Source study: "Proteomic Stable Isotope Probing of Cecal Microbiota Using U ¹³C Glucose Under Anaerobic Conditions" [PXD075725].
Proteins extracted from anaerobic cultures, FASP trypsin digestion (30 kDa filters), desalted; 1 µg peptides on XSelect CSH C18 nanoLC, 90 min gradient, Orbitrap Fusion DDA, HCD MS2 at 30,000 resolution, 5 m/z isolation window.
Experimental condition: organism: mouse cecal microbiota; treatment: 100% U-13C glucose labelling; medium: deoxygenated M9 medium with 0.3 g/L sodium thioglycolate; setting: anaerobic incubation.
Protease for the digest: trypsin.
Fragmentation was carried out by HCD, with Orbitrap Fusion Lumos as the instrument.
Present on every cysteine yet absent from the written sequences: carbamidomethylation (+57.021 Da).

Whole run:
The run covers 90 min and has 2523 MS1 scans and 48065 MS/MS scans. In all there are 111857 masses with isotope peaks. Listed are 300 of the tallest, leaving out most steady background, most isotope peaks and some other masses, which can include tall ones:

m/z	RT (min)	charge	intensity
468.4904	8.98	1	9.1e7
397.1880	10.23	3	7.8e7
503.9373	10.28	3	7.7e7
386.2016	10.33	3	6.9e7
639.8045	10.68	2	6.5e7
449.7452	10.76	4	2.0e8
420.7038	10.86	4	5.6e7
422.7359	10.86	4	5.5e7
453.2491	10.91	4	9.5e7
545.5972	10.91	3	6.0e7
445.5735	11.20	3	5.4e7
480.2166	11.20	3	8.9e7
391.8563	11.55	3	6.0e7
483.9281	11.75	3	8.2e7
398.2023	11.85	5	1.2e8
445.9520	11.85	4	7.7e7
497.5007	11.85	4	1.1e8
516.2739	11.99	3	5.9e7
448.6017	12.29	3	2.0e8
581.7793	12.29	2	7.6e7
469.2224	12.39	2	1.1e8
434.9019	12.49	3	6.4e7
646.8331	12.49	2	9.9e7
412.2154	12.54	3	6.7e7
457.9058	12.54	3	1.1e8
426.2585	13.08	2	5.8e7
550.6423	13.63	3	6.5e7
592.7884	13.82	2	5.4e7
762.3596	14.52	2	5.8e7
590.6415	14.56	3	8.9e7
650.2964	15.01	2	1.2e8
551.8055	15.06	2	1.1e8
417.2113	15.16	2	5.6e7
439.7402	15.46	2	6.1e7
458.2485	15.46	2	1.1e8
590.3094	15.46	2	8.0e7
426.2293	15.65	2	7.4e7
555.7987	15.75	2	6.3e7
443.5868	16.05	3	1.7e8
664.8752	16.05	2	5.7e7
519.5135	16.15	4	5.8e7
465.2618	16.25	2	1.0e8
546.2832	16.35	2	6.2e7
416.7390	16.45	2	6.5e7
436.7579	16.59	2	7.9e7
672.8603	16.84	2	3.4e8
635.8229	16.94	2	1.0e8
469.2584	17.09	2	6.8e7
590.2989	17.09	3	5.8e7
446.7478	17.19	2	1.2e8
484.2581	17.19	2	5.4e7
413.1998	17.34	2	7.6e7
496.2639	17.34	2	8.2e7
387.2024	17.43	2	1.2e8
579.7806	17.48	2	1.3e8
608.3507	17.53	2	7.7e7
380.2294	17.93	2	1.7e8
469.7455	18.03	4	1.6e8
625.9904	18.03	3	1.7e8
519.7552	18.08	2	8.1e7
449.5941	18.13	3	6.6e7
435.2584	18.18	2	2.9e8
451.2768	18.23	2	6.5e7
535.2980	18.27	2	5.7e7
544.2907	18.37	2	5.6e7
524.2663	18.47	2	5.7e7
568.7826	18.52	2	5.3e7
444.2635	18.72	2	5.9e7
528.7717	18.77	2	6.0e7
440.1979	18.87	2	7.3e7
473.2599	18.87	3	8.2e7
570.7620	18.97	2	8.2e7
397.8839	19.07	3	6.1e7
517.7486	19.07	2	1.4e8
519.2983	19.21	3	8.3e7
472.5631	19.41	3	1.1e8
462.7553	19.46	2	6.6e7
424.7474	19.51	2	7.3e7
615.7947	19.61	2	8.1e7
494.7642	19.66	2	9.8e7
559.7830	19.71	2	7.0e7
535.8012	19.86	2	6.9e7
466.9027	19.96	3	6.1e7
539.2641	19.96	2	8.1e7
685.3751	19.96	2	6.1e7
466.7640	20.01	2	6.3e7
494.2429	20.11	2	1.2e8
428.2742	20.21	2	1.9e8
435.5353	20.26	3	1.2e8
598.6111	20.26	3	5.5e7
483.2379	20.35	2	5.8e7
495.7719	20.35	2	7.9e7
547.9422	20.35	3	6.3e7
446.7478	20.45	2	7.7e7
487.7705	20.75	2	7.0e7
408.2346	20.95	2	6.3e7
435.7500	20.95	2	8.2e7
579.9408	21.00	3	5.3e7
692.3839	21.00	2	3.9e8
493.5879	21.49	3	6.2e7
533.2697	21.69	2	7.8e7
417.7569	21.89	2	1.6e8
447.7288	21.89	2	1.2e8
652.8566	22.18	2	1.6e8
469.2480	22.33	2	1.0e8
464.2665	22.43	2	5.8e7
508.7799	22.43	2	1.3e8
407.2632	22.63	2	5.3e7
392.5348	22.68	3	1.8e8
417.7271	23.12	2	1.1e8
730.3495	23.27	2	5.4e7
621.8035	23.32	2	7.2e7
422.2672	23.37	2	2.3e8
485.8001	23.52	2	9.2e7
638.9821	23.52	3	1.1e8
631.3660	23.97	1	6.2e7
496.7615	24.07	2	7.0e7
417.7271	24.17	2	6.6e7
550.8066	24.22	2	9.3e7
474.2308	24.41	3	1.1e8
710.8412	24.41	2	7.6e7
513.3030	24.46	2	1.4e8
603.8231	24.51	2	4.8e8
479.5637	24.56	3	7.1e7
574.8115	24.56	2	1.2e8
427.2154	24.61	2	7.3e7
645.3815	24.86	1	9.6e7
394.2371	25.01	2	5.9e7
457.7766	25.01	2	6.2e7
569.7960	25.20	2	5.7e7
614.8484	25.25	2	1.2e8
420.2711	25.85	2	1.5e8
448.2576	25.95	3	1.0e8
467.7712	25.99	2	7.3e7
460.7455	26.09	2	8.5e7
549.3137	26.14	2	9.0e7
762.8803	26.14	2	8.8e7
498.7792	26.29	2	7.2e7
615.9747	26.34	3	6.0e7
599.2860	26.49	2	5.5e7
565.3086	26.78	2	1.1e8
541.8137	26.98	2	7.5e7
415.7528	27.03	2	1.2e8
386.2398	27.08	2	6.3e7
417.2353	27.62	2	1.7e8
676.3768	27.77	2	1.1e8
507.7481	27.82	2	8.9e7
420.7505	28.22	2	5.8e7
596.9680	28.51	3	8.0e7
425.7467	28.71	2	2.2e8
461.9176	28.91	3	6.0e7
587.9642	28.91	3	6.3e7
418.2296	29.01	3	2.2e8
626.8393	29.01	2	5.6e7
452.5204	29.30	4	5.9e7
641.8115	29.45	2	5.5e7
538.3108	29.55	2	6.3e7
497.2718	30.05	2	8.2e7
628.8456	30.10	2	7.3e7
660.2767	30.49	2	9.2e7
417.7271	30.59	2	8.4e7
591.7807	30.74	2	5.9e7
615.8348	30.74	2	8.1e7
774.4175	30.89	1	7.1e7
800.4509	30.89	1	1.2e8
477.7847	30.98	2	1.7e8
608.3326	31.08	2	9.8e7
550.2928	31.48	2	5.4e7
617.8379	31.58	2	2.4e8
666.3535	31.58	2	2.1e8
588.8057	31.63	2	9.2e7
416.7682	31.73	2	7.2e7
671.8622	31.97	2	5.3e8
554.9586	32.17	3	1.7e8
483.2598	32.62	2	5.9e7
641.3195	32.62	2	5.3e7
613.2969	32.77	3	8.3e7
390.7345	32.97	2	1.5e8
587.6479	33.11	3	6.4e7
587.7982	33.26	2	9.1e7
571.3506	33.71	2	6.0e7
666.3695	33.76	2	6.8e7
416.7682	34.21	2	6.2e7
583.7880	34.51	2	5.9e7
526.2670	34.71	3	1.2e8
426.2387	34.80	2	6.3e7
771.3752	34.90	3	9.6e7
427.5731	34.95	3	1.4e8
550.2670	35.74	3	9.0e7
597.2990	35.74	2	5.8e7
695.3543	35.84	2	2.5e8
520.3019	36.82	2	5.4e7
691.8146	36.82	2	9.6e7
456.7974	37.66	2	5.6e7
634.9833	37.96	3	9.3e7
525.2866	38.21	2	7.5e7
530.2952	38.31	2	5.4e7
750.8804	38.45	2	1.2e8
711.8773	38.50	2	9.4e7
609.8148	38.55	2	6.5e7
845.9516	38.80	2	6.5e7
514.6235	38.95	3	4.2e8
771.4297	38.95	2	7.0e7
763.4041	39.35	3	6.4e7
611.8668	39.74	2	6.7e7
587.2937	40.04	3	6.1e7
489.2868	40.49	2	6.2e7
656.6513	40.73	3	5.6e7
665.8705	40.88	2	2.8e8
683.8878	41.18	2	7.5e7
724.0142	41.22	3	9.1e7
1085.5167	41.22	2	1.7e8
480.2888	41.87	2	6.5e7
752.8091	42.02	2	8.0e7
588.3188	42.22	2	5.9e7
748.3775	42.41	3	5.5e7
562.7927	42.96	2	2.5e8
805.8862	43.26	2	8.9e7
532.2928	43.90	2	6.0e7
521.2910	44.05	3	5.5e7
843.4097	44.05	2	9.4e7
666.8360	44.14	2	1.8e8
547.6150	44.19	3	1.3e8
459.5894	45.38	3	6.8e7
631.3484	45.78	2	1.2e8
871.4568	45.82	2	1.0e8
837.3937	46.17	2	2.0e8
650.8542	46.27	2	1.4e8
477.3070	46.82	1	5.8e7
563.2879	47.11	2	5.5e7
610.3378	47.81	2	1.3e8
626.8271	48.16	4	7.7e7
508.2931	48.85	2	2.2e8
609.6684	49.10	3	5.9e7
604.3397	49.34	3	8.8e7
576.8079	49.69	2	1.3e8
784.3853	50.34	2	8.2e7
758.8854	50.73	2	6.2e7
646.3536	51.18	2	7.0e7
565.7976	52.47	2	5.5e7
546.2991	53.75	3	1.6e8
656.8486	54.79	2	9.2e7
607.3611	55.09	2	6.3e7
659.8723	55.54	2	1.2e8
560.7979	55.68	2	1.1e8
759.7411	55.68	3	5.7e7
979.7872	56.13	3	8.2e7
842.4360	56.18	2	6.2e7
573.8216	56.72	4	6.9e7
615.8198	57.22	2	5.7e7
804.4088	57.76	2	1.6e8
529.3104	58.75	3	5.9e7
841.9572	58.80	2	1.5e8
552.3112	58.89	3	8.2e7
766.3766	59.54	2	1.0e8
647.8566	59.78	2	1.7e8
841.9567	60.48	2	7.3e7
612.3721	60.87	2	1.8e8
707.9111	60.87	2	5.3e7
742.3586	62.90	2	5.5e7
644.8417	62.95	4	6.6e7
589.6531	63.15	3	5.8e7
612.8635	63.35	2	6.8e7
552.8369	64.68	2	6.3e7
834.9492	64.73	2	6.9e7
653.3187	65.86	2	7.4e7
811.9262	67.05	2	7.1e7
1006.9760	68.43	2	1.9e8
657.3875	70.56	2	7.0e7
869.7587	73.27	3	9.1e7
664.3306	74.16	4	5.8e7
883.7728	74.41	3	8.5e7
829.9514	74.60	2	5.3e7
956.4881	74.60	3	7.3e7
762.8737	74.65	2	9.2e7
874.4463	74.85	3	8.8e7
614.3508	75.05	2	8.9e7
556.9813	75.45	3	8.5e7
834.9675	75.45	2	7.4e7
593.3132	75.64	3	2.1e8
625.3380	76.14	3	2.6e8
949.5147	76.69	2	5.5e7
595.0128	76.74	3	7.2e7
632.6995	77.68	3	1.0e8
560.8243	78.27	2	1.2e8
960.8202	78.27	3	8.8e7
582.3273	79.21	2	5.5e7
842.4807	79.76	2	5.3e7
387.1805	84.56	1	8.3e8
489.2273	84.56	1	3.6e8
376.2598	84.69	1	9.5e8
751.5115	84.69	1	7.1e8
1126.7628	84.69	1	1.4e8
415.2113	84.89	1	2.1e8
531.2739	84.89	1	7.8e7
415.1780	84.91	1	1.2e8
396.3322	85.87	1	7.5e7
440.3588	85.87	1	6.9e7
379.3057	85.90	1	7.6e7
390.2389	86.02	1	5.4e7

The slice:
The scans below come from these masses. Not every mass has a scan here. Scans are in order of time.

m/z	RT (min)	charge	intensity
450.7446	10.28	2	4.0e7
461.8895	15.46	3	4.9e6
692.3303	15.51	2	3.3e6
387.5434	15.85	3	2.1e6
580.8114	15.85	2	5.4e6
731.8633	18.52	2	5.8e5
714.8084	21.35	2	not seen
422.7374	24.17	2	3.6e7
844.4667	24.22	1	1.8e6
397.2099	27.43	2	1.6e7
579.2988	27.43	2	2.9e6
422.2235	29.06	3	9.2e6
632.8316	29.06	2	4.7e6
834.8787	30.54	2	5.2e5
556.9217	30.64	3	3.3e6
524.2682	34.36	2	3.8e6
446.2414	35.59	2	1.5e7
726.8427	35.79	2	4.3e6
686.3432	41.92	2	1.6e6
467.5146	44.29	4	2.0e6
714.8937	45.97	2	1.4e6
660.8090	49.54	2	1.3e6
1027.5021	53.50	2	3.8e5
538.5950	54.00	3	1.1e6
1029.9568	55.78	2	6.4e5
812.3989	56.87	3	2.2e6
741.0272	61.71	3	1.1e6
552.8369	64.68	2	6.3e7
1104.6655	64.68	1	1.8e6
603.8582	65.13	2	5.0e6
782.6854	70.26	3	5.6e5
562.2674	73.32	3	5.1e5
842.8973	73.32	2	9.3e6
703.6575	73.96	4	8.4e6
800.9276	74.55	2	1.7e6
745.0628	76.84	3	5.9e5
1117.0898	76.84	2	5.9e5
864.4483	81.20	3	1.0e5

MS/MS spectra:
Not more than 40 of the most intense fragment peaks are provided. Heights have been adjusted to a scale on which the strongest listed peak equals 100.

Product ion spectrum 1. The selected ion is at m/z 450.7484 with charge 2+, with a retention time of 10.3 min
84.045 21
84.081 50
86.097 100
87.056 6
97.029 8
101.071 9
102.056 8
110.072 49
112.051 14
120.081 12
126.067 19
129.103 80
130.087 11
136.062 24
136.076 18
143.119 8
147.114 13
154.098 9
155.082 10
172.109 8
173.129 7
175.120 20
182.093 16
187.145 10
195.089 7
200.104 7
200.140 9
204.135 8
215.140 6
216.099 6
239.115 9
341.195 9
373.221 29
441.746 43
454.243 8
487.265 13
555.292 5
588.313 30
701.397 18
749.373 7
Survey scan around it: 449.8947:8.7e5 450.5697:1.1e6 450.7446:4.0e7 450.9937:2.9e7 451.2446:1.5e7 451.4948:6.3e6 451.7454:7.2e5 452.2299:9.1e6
Fragment matches:
y1 +R	175.12
y3 +PT	373.22
y4 +N	487.27
y5 +T	588.31
y6 +I	701.40
b2 +QA	200.10
b2-H2O	182.09
a1	101.07
a2	172.11
p-H2O++	441.75
imm Q-NH3	84.05
imm L/I	86.10
imm N	87.06
Peptide matches:
1. QAITNPTR, 0.99

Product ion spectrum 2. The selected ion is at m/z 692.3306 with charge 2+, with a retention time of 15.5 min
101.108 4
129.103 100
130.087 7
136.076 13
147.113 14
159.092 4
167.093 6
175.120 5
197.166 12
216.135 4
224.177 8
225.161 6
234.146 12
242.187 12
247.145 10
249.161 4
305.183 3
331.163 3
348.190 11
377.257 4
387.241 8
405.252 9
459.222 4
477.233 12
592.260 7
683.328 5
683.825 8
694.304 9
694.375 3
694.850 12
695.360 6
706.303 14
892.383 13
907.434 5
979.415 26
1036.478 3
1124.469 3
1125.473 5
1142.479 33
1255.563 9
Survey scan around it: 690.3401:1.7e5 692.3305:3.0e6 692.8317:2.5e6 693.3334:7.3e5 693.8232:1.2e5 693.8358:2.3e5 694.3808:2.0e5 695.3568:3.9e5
Fragment matches:
y1 +K	147.11
y2 +S	234.15
y3 +N	348.19
y4 +E	477.23
y5 +D	592.26
y6 +N	706.30
y7 +W	892.38
y8 +S	979.42
y9 +Y	1142.48
y10 +L	1255.56
b2 +KL	242.19
b3 +Y	405.25
b7	907.43
b8 +E	1036.48
y1-H2O	129.10
y1-NH3	130.09
y2-H2O	216.14
y3-NH3	331.16
y4-H2O	459.22
y9-H2O	1124.47
b2-H2O	224.18
b2-NH3	225.16
b3-H2O	387.24
a1	101.11
a3	377.26
p-H2O++	683.33
p-NH3++	683.83
imm Y	136.08
imm W	159.09
Peptide matches:
1. KLYSWNDENSK, 0.99

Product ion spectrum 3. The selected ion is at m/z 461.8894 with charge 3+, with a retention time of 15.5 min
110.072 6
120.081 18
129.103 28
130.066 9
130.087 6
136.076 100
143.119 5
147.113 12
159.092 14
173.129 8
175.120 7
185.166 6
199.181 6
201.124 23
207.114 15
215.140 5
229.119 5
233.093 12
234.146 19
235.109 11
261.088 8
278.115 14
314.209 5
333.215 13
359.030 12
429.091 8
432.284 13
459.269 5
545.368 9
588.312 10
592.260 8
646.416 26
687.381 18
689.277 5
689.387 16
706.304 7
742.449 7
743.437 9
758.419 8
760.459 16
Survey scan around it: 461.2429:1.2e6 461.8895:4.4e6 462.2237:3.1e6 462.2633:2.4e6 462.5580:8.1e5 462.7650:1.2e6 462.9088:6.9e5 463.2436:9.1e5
Same neutral mass as scan 2, at another charge and at about the same time. Recurring here: scan 2's y1, y2, y5 and y6.
Fragment matches:
y1 +K	147.11
y2 +S	234.15
y5 +DEN	592.26
y6 +N	706.30
y1-H2O	129.10
y1-NH3	130.09
y6-NH3	689.28
imm Y	136.08
imm W	159.09
Peptide matches:
1. KLYSWNDENSK, 0.90

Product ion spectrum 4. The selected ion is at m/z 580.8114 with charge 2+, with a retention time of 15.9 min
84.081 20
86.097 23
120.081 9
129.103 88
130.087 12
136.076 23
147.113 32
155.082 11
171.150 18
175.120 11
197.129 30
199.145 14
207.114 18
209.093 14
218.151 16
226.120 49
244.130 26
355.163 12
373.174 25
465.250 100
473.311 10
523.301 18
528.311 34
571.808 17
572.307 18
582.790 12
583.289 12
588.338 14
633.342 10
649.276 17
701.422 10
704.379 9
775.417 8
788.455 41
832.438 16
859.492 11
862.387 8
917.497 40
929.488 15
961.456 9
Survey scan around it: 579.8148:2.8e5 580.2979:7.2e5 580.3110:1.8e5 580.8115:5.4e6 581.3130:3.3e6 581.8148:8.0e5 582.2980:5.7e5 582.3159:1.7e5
Fragment matches:
y1 +K	147.11
y2 +A	218.15
y5 +AAL	473.31
y6 +D	588.34
y7 +I	701.42
y8 +S	788.46
y9 +E	917.50
y10++ +K	523.30
b2 +DK	244.13
b3 +E	373.17
y1-H2O	129.10
y1-NH3	130.09
b2-H2O	226.12
b3-H2O	355.16
p-H2O++	571.81
p-NH3++	572.31
imm K-NH3	84.08
imm L/I	86.10
Peptide matches:
1. DKESIDAALAK, 0.99

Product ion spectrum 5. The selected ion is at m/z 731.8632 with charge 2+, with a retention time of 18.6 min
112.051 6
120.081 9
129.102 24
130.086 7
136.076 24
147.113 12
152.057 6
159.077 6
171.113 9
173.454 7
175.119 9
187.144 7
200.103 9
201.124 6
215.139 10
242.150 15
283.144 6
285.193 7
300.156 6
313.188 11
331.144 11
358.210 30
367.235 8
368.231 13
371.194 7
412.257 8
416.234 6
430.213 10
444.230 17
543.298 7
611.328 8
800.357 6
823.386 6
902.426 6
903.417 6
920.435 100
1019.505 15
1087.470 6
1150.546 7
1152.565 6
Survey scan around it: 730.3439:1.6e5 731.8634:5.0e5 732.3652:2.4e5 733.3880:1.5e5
Fragment matches:
y1 +K	147.11
y8	823.39
y9 +P	920.44
y10 +V	1019.51
y11 +M	1150.55
b2 +IG	171.11
b3 +A	242.15
b4 +A	313.19
b5 +M	444.23
b6 +V	543.30
y1-H2O	129.10
y1-NH3	130.09
y9-H2O	902.43
y9-NH3	903.42
a4	285.19
a5	416.23
int. TG	159.08
int. GAA	200.10
int. GAAM	331.14
int. VPSS	371.19
Peptide matches:
1. IGAAMVPSSTGNTEK, 0.99

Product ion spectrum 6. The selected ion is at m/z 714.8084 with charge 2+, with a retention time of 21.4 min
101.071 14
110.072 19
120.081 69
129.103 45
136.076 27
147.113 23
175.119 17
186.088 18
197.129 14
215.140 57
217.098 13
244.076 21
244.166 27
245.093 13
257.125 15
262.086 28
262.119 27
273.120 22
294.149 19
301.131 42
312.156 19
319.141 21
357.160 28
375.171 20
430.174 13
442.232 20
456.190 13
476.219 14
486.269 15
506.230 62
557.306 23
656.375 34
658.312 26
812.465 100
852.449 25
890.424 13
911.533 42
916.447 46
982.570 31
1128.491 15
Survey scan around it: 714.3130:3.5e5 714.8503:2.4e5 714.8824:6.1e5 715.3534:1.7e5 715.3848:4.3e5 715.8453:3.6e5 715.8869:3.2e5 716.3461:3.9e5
Fragment matches:
y1 +K	147.11
y10	1128.49
b2 +YH	301.13
y1-H2O	129.10
imm H	110.07
imm F	120.08
imm Y	136.08
Peptide matches:
1. YHDVDSSEMAFK, 0.60

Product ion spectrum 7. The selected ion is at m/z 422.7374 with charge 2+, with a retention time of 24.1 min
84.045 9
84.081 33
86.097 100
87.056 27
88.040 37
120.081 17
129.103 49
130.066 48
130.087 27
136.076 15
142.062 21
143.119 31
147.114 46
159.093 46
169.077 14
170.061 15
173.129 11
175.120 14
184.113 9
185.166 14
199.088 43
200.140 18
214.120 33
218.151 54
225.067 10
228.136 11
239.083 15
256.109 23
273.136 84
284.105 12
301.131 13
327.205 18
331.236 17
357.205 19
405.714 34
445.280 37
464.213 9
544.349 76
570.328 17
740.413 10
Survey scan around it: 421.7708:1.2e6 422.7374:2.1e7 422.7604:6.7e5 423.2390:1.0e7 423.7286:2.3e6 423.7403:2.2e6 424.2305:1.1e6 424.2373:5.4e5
Fragment matches:
y1 +K	147.11
y2 +A	218.15
y3 +I	331.24
y4 +N	445.28
y5 +V	544.35
b2 +NW	301.13
y1-H2O	129.10
y1-NH3	130.09
y2-H2O	200.14
y6-NH3++	357.21
b2-NH3	284.11
a1	87.06
a2	273.14
int. VN	214.12
int. NI	228.14
int. VNI	327.21
imm K-NH3	84.08
imm L/I	86.10
imm W	159.09
Peptide matches:
1. NWVNIAK, 0.99

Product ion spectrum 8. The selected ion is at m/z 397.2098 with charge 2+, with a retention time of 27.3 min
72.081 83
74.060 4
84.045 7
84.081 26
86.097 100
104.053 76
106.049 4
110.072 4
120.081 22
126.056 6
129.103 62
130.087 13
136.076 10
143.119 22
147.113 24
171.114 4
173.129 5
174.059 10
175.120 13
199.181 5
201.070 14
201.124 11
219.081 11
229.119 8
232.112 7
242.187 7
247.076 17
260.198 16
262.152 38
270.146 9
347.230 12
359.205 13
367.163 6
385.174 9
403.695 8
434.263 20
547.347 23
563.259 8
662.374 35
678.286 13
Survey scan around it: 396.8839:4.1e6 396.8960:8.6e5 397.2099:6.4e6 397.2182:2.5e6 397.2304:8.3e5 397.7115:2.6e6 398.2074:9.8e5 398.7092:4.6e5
Fragment matches:
y1 +K	147.11
y2 +L	260.20
y3 +S	347.23
y4 +S	434.26
y5 +L	547.35
y6 +D	662.37
b2 +MD	247.08
y1-H2O	129.10
y1-NH3	130.09
y2-H2O	242.19
a2	219.08
int. LS-CO	173.13
int. LS	201.12
int. DL	229.12
imm K-NH3	84.08
imm L/I	86.10
imm M	104.05
Peptide matches:
1. MDLSSLK, 0.99

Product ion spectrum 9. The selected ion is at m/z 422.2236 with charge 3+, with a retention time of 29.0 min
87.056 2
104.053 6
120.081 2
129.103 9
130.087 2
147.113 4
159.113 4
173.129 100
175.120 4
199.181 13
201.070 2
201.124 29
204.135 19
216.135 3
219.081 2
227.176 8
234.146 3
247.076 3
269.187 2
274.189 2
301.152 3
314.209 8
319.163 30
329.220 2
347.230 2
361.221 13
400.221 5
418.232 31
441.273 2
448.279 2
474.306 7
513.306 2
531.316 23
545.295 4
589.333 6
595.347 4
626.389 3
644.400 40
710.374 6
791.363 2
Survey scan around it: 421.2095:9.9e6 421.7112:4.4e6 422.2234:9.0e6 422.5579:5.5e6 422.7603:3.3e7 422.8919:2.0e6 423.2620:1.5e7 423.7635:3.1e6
Fragment matches:
y1 +R	175.12
y2 +V	274.19
y3 +S	361.22
y4 +L	474.31
y5 +D	589.33
b2 +SK	216.14
b3 +L	329.22
b5 +TD	545.30
b7 +MD	791.36
imm M	104.05
Peptide matches:
1. SKLTDMDLSVR, 0.90

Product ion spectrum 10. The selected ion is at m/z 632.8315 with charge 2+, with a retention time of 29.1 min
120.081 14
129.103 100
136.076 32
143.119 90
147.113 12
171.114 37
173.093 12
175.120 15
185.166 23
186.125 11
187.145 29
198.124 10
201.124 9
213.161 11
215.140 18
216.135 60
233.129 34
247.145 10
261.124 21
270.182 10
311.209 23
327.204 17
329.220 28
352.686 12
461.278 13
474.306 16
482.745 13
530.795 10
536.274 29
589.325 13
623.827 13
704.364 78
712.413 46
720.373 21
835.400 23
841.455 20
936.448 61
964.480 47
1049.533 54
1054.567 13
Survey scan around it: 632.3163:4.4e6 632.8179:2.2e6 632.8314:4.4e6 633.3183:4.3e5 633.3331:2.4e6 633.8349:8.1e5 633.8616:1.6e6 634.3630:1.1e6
Same neutral mass as scan 9, in a different charge state and at about the same time. Shared peaks include that scan's b2, b3, y1 and y4.
Fragment matches:
y1 +R	175.12
y4 +LSV	474.31
y6 +MD	720.37
y7 +D	835.40
y8 +T	936.45
y9 +L	1049.53
b2 +SK	216.14
b3 +L	329.22
b2-H2O	198.12
b3-H2O	311.21
p-H2O++	623.83
Peptide matches:
1. SKLTDMDLSVR, 0.99

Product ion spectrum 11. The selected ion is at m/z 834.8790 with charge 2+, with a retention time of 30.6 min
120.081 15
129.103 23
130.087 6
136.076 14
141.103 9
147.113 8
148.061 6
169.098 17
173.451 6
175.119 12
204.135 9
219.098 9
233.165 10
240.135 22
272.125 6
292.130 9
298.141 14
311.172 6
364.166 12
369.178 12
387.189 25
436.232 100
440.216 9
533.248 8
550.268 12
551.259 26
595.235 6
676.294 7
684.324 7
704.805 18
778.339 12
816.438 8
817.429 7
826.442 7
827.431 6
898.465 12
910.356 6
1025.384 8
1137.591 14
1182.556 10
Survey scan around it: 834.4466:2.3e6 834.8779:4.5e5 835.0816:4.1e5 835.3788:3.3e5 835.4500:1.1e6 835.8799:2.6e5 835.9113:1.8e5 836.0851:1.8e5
Fragment matches:
y1 +K	147.11
y2 +G	204.14
y3 +C	364.17
y5 +CA	595.24
y7 +WE	910.36
y8 +D	1025.38
y11++ +PTK	676.29
y12++ +G	704.81
y13++ +F	778.34
y1-H2O	129.10
y1-NH3	130.09
a2	233.17
imm F	120.08
Peptide matches:
1. IFGPTKDWECACGK, 0.99

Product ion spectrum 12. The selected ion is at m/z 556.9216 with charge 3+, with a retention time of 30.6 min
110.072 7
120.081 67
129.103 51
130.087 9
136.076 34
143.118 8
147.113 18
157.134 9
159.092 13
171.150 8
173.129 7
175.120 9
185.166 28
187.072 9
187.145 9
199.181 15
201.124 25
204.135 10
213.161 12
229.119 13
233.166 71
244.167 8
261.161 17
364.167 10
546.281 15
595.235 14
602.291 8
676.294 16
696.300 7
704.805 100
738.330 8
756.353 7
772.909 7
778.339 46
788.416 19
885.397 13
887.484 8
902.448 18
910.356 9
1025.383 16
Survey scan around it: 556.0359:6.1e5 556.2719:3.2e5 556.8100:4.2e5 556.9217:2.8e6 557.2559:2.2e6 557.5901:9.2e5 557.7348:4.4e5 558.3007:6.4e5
Same neutral mass as scan 11, in a different charge state and at about the same time. The peaks in common include scan 11's y2, y3, y5, y7, y8, y11++, y12++ and y13++.
Fragment matches:
y1 +K	147.11
y2 +G	204.14
y3 +C	364.17
y5 +CA	595.24
y7 +WE	910.36
y8 +D	1025.38
y11++ +PTK	676.29
y12++ +G	704.81
y13++ +F	778.34
b2 +IF	261.16
y1-H2O	129.10
y1-NH3	130.09
a2	233.17
imm F	120.08
imm W	159.09
Peptide matches:
1. IFGPTKDWECACGK, 0.99

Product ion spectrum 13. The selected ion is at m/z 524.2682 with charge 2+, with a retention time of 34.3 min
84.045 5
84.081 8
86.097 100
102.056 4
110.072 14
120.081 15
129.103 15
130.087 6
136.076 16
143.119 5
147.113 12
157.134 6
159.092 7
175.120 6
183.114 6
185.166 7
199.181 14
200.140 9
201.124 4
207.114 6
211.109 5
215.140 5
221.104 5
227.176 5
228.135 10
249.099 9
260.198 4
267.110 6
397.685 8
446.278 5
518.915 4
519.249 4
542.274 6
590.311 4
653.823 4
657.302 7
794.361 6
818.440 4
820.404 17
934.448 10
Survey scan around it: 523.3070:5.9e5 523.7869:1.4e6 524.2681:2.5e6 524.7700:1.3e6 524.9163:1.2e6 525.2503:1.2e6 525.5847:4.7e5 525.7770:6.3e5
Fragment matches:
y1 +K	147.11
y2 +I	260.20
y3 +W	446.28
y6 +NME	820.40
y7 +N	934.45
b2 +IN	228.14
y1-H2O	129.10
y1-NH3	130.09
b2-NH3	211.11
a2	200.14
imm E-H2O	84.05
imm K-NH3	84.08
imm L/I	86.10
imm E	102.06
imm W	159.09
Peptide matches:
1. INNMEWIK, 0.99

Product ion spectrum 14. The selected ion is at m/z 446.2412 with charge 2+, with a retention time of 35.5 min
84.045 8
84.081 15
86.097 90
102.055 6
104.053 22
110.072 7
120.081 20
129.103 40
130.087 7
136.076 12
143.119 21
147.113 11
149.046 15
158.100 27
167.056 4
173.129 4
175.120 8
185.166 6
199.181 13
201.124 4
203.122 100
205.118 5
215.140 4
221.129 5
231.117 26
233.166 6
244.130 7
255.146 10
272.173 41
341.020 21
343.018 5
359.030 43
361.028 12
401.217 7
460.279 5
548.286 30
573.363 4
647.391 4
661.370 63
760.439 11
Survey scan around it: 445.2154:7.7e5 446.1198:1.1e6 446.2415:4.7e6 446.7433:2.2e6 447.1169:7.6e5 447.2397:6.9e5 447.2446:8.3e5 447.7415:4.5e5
Fragment matches:
y1 +R	175.12
y2 +P	272.17
y3 +E	401.22
y4 +F	548.29
y5 +L	661.37
y6 +V	760.44
b2 +MV	231.12
y2-NH3	255.15
a2	203.12
imm E-H2O	84.05
imm L/I	86.10
imm E	102.06
imm M	104.05
imm F	120.08
Peptide matches:
1. MVLFEPR, 0.99

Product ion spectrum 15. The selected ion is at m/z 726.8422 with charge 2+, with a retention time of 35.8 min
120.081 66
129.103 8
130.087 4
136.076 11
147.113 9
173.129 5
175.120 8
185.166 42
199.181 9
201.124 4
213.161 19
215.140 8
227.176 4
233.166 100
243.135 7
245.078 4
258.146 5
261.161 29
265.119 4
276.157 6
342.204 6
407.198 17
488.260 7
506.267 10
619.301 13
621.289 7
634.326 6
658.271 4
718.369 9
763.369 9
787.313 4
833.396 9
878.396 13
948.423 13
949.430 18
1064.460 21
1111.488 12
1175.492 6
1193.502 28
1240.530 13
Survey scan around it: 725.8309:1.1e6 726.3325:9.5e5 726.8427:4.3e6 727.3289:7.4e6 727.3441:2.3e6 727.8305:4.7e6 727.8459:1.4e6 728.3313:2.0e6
Fragment matches:
y1 +R	175.12
y4 +NAQ	488.26
y5 +M	619.30
y6 +V	718.37
y7 +D	833.40
y8 +D	948.42
y9 +Y	1111.49
y10 +E	1240.53
b2 +LV	213.16
b3 +E	342.20
a2	185.17
imm Y	136.08
Peptide matches:
1. LVEYDDVMNAQR, 0.99

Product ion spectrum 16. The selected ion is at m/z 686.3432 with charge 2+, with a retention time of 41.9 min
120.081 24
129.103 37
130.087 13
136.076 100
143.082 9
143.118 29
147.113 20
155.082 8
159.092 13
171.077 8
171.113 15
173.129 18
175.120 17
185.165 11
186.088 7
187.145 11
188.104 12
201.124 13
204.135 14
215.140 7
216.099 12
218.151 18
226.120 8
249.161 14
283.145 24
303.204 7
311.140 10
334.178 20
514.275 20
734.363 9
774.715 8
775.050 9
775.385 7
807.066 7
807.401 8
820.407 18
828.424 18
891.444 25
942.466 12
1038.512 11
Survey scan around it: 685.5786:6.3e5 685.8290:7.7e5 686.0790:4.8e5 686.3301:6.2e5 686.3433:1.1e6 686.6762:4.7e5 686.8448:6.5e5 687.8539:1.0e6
Fragment matches:
y1 +K	147.11
y2 +G	204.14
y3 +V	303.20
y8	820.41
y9 +A	891.44
y10 +F	1038.51
b2 +AV	171.11
b3 +Y	334.18
y1-H2O	129.10
y1-NH3	130.09
a2	143.12
int. YF-CO	283.15
int. YF	311.14
imm F	120.08
imm Y	136.08
Peptide matches:
1. AVYFASSDDLVGK, 0.99

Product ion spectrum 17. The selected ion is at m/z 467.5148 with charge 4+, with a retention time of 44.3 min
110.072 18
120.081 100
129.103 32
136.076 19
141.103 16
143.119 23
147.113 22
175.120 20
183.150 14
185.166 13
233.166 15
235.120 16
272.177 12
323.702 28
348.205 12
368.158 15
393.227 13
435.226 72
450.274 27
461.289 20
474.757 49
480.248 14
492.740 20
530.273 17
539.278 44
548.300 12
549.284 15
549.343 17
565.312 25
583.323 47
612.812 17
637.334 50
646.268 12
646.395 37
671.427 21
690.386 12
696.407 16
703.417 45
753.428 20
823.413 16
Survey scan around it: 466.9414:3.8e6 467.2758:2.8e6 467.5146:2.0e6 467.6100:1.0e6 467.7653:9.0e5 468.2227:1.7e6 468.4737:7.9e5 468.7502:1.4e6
Fragment matches:
y1 +R	175.12
y5	548.30
y8++ +PSH	435.23
y9++ +D	492.74
y10++ +I	549.28
b3 +IPH	348.21
b4 +L	461.29
b6 +PI	671.43
a2	183.15
imm H	110.07
Peptide matches:
1. IPHLPIVIDPSHMGGKR, 0.99

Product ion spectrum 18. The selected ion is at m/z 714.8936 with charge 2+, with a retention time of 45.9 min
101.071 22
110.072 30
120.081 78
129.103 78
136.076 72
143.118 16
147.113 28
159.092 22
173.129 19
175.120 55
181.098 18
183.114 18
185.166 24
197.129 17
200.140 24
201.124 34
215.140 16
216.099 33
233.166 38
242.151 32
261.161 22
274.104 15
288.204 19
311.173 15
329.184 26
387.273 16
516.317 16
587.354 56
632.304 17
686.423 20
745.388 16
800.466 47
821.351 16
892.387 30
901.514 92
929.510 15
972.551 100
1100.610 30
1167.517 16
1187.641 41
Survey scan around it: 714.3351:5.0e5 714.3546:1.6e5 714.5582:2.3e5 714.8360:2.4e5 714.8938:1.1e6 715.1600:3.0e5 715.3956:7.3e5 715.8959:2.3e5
Fragment matches:
y1 +R	175.12
y2 +L	288.20
y3 +V	387.27
y4 +E	516.32
y5 +A	587.35
y6 +V	686.42
y7 +N	800.47
y8 +T	901.51
y9 +A	972.55
y10 +Q	1100.61
y11 +S	1187.64
b3 +GAI	242.15
b4 +S	329.18
b4-H2O	311.17
a2	101.07
int. IS-CO	173.13
int. IS-H2O	183.11
int. IS	201.12
int. SQ	216.10
Peptide matches:
1. GAISQATNVAEVLR, 0.99

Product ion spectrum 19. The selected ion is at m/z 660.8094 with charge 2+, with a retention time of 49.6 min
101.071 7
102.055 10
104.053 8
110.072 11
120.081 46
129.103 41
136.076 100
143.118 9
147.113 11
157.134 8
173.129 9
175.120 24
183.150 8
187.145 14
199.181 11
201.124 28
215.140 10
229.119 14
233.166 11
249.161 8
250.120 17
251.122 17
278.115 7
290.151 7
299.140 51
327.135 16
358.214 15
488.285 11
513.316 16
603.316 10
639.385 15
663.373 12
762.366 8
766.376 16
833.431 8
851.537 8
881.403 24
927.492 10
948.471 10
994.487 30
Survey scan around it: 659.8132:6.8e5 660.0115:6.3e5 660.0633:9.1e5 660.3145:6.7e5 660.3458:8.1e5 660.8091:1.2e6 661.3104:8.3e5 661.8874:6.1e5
Fragment matches:
y1 +R	175.12
y4 +ALE	488.29
y5 +D	603.32
y6 +Y	766.38
y7 +D	881.40
y8 +I	994.49
b2 +YY	327.14
a2	299.14
int. ID-CO	201.12
int. ID	229.12
imm E	102.06
imm Y	136.08
Peptide matches:
1. YYIDYDALER, 0.95

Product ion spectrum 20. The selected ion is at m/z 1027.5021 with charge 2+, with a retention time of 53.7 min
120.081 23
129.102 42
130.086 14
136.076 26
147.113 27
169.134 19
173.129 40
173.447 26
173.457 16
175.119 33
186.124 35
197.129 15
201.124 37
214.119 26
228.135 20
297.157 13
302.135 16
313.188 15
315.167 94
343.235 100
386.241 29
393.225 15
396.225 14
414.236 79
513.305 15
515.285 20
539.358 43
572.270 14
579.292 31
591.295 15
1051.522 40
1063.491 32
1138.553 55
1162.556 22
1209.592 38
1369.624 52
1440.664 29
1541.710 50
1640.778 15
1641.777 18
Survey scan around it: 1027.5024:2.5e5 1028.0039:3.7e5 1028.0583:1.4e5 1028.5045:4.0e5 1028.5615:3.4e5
Fragment matches:
y1 +R	175.12
y3 +AF	393.23
y5 +GE	579.29
y10	1051.52
y11 +S	1138.55
y12 +A	1209.59
y13 +C	1369.62
y14 +A	1440.66
y15 +T	1541.71
y16 +V	1640.78
b2 +SI	201.12
b3 +N	315.17
b4 +V	414.24
b5 +V	513.31
b3-H2O	297.16
b4-H2O	396.23
a2	173.13
a4	386.24
int. NV-CO	186.12
int. NV	214.12
int. IN	228.14
int. NVV	313.19
imm F	120.08
y16 iso1	1641.78
Peptide matches:
1. SINVVTACASGTNSIGEAFR, 0.99

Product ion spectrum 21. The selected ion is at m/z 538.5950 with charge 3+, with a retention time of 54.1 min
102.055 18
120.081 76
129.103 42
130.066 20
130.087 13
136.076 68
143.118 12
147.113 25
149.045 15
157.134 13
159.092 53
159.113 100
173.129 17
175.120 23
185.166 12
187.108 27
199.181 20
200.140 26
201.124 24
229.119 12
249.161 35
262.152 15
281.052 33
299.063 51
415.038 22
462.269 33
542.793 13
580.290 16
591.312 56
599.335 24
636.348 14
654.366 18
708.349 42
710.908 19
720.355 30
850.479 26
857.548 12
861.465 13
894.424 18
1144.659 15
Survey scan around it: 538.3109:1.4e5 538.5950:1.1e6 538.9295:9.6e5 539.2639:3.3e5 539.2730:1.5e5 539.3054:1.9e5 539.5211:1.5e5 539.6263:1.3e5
Fragment matches:
y1 +R	175.12
y2 +S	262.15
y4 +SL	462.27
y5 +E	591.31
y6 +E	720.36
b4	580.29
b5 +Q	708.35
b6 +W	894.42
imm E	102.06
imm F	120.08
imm W	159.09
Peptide matches:
1. FRFEQWEESLSR, 0.99

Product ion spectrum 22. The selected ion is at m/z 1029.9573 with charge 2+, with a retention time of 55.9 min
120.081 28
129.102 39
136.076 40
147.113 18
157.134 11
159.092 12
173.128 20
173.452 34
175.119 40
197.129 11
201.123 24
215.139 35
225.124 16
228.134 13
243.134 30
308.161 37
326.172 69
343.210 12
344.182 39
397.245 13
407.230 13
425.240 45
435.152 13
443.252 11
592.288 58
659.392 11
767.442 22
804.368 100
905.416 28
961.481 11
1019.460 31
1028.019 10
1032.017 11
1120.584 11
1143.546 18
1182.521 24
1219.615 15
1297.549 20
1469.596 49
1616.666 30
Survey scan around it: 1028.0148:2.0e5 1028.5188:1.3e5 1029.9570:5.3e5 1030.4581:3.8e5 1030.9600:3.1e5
Fragment matches:
y1 +R	175.12
y5	592.29
y7 +PD	804.37
y8 +T	905.42
y9 +N	1019.46
y10 +Y	1182.52
y11 +D	1297.55
y13 +GD	1469.60
y14 +F	1616.67
b2 +EL	243.13
b3 +T	344.18
b4 +V	443.25
b2-H2O	225.12
b3-H2O	326.17
b4-H2O	425.24
a2	215.14
int. TV-CO	173.13
int. TV	201.12
int. FGDD	435.15
imm F	120.08
imm Y	136.08
Peptide matches:
1. ELTVFGDDYNTPDGSCIR, 0.99

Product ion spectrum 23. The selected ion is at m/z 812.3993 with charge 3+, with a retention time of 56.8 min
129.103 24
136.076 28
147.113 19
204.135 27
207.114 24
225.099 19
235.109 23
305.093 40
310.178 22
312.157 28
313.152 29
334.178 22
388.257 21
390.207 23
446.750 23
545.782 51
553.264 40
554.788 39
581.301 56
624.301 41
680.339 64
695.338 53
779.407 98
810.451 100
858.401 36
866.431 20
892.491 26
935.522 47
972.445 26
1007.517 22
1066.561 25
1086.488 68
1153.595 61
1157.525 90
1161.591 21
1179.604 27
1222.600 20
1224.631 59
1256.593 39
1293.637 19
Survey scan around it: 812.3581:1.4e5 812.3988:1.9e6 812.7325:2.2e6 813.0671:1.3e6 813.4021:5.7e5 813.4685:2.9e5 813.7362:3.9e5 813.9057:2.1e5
Fragment matches:
y1 +K	147.11
y2 +Y	310.18
y5 +GGE	553.26
y6 +A	624.30
y7 +A	695.34
y8 +Y	858.40
y9 +N	972.45
y10 +N	1086.49
y11 +A	1157.53
y12 +V	1256.59
b2 +SH	225.10
b7	680.34
b8 +V	779.41
b8++	390.21
b9 +L	892.49
b9++	446.75
b10 +D	1007.52
b11++ +T	554.79
b12 +A	1179.60
y1-H2O	129.10
b11-H2O++	545.78
b12-H2O	1161.59
b12-H2O++	581.30
int. YA-CO	207.11
int. YA	235.11
imm Y	136.08
Peptide matches:
1. SHGLDAVVLDTAVANNYAAGGEYK, 0.99

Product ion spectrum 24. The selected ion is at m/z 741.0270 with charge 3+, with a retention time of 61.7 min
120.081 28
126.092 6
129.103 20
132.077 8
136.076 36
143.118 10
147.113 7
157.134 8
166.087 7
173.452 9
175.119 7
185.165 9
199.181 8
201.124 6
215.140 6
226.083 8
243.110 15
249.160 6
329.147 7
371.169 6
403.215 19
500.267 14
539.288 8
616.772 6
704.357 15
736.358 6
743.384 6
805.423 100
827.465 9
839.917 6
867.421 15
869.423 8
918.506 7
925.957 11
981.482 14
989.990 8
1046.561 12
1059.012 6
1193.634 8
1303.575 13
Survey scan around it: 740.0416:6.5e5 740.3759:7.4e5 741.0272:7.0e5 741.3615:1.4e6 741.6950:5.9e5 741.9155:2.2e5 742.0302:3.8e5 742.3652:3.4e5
Fragment matches:
y1 +F	166.09
y7	805.42
y7++	403.22
y8 +I	918.51
y10 +GA	1046.56
y11 +F	1193.63
y15++	869.42
y16++ +L	925.96
y17++ +Q	989.99
b2 +NQ	243.11
b3 +Q	371.17
b10++	616.77
b11 +A	1303.58
y17-NH3++	981.48
b2-NH3	226.08
imm F	120.08
imm Y	136.08
Peptide matches:
1. NQQLEDHYFGAIPSRVEAF, 0.99

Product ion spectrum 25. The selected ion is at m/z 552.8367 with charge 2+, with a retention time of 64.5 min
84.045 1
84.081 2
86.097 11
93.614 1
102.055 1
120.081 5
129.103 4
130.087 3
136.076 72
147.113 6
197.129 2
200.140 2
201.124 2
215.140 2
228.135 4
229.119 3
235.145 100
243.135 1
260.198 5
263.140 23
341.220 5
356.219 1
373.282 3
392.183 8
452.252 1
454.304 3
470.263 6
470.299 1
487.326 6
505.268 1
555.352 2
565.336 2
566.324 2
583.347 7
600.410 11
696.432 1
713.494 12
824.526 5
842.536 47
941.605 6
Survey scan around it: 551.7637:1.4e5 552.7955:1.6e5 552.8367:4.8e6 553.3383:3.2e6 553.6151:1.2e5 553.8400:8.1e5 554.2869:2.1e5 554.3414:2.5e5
Fragment matches:
y1 +K	147.11
y2 +L	260.20
y3 +L	373.28
y4 +N	487.33
y5 +I	600.41
y6 +L	713.49
y7 +E	842.54
b2 +VY	263.14
b3 +E	392.18
b4 +L	505.27
y1-H2O	129.10
y1-NH3	130.09
y4-NH3	470.30
y7-H2O	824.53
a2	235.15
int. IN-CO	200.14
int. EL-CO	215.14
int. IN	228.14
int. EL	243.14
int. LIN	341.22
int. ELI	356.22
int. LINL	454.30
int. ELIN	470.26
imm E-H2O	84.05
imm K-NH3	84.08
imm L/I	86.10
imm E	102.06
imm Y	136.08
Peptide matches:
1. VYELINLLK, 0.98

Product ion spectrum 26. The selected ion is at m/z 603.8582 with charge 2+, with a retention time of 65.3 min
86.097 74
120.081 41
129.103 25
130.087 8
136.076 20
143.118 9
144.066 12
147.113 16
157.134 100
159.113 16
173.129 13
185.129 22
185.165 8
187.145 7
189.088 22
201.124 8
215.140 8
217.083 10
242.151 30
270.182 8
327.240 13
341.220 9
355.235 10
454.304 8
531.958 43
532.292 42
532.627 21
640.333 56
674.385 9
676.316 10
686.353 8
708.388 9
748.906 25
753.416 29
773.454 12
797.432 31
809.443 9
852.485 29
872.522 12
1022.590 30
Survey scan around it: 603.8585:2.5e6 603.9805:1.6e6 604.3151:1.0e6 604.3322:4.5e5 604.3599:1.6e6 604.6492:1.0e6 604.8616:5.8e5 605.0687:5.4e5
Fragment matches:
y1 +K	147.11
y8	852.49
y10 +VA	1022.59
b2 +IA	185.13
b4 +VA	355.24
b8	773.45
y1-H2O	129.10
y1-NH3	130.09
a2	157.13
a4	327.24
int. AVA	242.15
imm L/I	86.10
imm Y	136.08
Peptide matches:
1. IAVAYAALSTVK, 0.55

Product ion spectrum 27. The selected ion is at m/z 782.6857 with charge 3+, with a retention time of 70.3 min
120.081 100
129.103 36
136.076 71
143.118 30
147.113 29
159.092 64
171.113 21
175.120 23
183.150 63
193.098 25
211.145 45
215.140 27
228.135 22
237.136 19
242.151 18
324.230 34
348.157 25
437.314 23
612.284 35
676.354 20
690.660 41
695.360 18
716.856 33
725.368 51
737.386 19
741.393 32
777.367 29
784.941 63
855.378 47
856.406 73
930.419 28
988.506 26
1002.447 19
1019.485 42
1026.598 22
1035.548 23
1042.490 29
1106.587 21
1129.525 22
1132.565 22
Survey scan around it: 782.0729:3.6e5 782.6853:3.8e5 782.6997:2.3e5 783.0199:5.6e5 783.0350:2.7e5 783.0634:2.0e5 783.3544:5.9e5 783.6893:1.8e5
Fragment matches:
y1 +K	147.11
y5	612.28
y6 +L	725.37
y7 +M	856.41
y8 +W	1042.49
y9 +S	1129.53
b2 +VH	237.14
b8	855.38
b9 +F	1002.45
y1-H2O	129.10
imm F	120.08
imm W	159.09
Peptide matches:
1. VHGFNDANFTNSWMLTCGFK, 0.90

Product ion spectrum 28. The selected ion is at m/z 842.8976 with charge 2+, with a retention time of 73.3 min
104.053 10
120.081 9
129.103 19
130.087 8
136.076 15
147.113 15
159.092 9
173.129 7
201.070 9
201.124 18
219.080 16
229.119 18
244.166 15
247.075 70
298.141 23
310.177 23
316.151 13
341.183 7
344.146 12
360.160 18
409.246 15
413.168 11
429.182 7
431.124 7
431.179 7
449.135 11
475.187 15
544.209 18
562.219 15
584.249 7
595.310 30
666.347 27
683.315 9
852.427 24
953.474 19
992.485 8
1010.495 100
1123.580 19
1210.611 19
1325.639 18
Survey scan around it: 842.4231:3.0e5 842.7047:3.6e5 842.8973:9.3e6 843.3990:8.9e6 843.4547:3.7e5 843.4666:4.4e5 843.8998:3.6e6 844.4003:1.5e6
Fragment matches:
y1 +K	147.11
y2 +Y	310.18
y3 +V	409.25
y5 +GE	595.31
y6 +A	666.35
y7 +W	852.43
y8 +T	953.47
y9 +G	1010.50
y10 +I	1123.58
y11 +S	1210.61
y12 +D	1325.64
b2 +MD	247.08
b3 +I	360.16
b4 +D	475.19
b5 +S	562.22
y1-H2O	129.10
y1-NH3	130.09
y9-H2O	992.49
b5-H2O	544.21
a2	219.08
int. SI-CO	173.13
int. SI	201.12
int. DI	229.12
int. IDS-H2O	298.14
int. IDS	316.15
int. DID	344.15
int. DIDS	431.18
imm M	104.05
imm Y	136.08
imm W	159.09
Peptide matches:
1. MDIDSIGTWAGEVYK, 0.99

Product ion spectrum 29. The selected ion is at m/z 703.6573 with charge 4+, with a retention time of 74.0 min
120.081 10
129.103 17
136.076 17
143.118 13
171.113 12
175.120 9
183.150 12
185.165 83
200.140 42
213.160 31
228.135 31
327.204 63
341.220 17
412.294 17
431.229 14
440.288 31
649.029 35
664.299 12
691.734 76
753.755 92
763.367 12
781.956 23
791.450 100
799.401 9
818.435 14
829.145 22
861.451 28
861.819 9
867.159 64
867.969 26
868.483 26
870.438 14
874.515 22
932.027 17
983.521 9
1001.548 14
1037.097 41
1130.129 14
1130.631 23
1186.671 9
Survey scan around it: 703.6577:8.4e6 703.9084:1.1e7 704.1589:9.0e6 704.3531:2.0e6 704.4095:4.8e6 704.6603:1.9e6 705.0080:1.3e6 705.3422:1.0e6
Fragment matches:
y1 +R	175.12
y14++	781.96
y16++ +GK	874.52
y17++ +D	932.03
y19++ +PI	1037.10
y19+++	691.73
y21++ +GE	1130.13
y21+++	753.76
y22++ +L	1186.67
y22+++	791.45
y23+++ +I	829.15
y24+++ +N	867.16
b2 +VI	213.16
b3 +N	327.20
b4 +I	440.29
a2	185.17
a4	412.29
int. LG-CO	143.12
int. LG	171.11
int. IN-CO	200.14
int. IN	228.14
int. INI	341.22
y21++ iso1	1130.63
Peptide matches:
1. VINILGEPIDGKGPIIGDRINLPLER, 0.90

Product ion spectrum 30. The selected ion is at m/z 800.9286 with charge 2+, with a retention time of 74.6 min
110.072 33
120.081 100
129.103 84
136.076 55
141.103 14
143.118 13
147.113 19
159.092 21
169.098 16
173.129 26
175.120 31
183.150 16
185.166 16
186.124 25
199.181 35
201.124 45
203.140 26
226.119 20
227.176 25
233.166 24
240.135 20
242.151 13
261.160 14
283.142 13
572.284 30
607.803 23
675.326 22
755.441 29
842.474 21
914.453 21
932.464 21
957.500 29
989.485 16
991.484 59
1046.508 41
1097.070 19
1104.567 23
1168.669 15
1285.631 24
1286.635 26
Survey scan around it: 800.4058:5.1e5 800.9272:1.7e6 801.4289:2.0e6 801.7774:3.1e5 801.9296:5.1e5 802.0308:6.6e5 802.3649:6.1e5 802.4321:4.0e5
Fragment matches:
y2 +LA	203.14
b6	675.33
b9 +GSI	932.46
b10 +G	989.49
b11 +G	1046.51
b12++ +P	572.28
b13++ +A	607.80
b14 +A	1285.63
b9-H2O	914.45
int. GPA	226.12
int. PAA	240.14
int. GGPA	283.14
imm H	110.07
imm F	120.08
imm Y	136.08
b14 iso1	1286.64
Peptide matches:
1. HGGFYLGSIGGPAAILA, 0.99

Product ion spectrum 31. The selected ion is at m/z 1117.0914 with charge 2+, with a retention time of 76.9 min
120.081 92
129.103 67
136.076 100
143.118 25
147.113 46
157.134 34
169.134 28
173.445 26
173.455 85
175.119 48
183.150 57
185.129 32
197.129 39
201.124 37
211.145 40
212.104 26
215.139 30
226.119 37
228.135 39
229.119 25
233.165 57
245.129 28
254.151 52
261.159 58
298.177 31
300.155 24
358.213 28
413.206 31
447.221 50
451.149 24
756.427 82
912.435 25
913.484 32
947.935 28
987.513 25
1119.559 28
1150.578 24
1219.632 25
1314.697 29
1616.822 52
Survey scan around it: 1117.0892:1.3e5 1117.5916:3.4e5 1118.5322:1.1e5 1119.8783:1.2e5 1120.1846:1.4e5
Fragment matches:
y1 +K	147.11
y4 +ADN	447.22
y7 +PVI	756.43
y12	1314.70
y17++	913.48
b2 +FL	261.16
y1-H2O	129.10
a2	233.17
int. PIS	298.18
int. IAD	300.16
int. LFP	358.21
int. PISD	413.21
imm F	120.08
Peptide matches:
1. FLFPISDVQTDTLPVIADNK, 0.90

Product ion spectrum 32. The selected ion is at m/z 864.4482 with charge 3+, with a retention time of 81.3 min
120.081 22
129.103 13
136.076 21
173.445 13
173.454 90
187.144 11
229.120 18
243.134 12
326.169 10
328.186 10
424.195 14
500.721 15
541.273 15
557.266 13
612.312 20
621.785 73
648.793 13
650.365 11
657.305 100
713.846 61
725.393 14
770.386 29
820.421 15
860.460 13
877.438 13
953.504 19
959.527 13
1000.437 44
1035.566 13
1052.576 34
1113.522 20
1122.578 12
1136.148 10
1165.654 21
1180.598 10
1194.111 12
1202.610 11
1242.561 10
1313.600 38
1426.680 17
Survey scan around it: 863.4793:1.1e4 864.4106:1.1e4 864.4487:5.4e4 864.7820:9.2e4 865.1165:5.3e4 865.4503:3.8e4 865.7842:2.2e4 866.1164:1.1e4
Fragment matches:
y5	541.27
y6 +A	612.31
y7 +I	725.39
y9 +DL	953.50
y10 +V	1052.58
y11 +I	1165.65
b8	1000.44
b8++	500.72
b9 +L	1113.52
b9++	557.27
b10 +E	1242.56
b10++	621.79
b11 +A	1313.60
b11++	657.31
b12 +L	1426.68
b12++	713.85
b13++ +I	770.39
b15++ +VD	877.44
b11-NH3++	648.79
int. DL	229.12
int. IE	243.13
int. IVD	328.19
int. ANHT	424.20
Peptide matches:
1. RIENNDEELEALIVDLIANHTIG, 0.99

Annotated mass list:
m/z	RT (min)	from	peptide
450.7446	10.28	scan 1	QAITNPTR
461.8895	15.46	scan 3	KLYSWNDENSK
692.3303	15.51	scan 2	KLYSWNDENSK
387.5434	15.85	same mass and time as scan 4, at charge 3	DKESIDAALAK
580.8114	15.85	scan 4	DKESIDAALAK
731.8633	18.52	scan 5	IGAAMVPSSTGNTEK
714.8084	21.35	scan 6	YHDVDSSEMAFK (uncertain)
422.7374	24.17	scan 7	NWVNIAK
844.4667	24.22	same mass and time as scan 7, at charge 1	NWVNIAK
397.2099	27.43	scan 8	MDLSSLK
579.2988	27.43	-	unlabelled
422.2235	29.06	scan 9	SKLTDMDLSVR
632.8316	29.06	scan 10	SKLTDMDLSVR
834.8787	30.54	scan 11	IFGPTKDWECACGK
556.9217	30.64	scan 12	IFGPTKDWECACGK
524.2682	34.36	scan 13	INNMEWIK
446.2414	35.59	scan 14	MVLFEPR
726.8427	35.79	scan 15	LVEYDDVMNAQR
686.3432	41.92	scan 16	AVYFASSDDLVGK
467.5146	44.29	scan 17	IPHLPIVIDPSHMGGKR
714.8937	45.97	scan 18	GAISQATNVAEVLR
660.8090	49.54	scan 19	YYIDYDALER
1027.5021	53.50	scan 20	SINVVTACASGTNSIGEAFR
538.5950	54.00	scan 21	FRFEQWEESLSR
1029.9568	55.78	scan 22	ELTVFGDDYNTPDGSCIR
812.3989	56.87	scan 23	SHGLDAVVLDTAVANNYAAGGEYK
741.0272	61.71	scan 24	NQQLEDHYFGAIPSRVEAF
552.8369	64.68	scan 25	VYELINLLK
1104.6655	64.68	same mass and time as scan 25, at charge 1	VYELINLLK
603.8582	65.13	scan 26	IAVAYAALSTVK (uncertain)
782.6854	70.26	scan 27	VHGFNDANFTNSWMLTCGFK
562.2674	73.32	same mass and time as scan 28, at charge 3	MDIDSIGTWAGEVYK
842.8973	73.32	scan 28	MDIDSIGTWAGEVYK
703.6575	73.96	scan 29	VINILGEPIDGKGPIIGDRINLPLER
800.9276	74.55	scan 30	HGGFYLGSIGGPAAILA
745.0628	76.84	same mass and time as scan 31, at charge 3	FLFPISDVQTDTLPVIADNK
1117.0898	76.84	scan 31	FLFPISDVQTDTLPVIADNK
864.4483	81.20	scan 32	RIENNDEELEALIVDLIANHTIG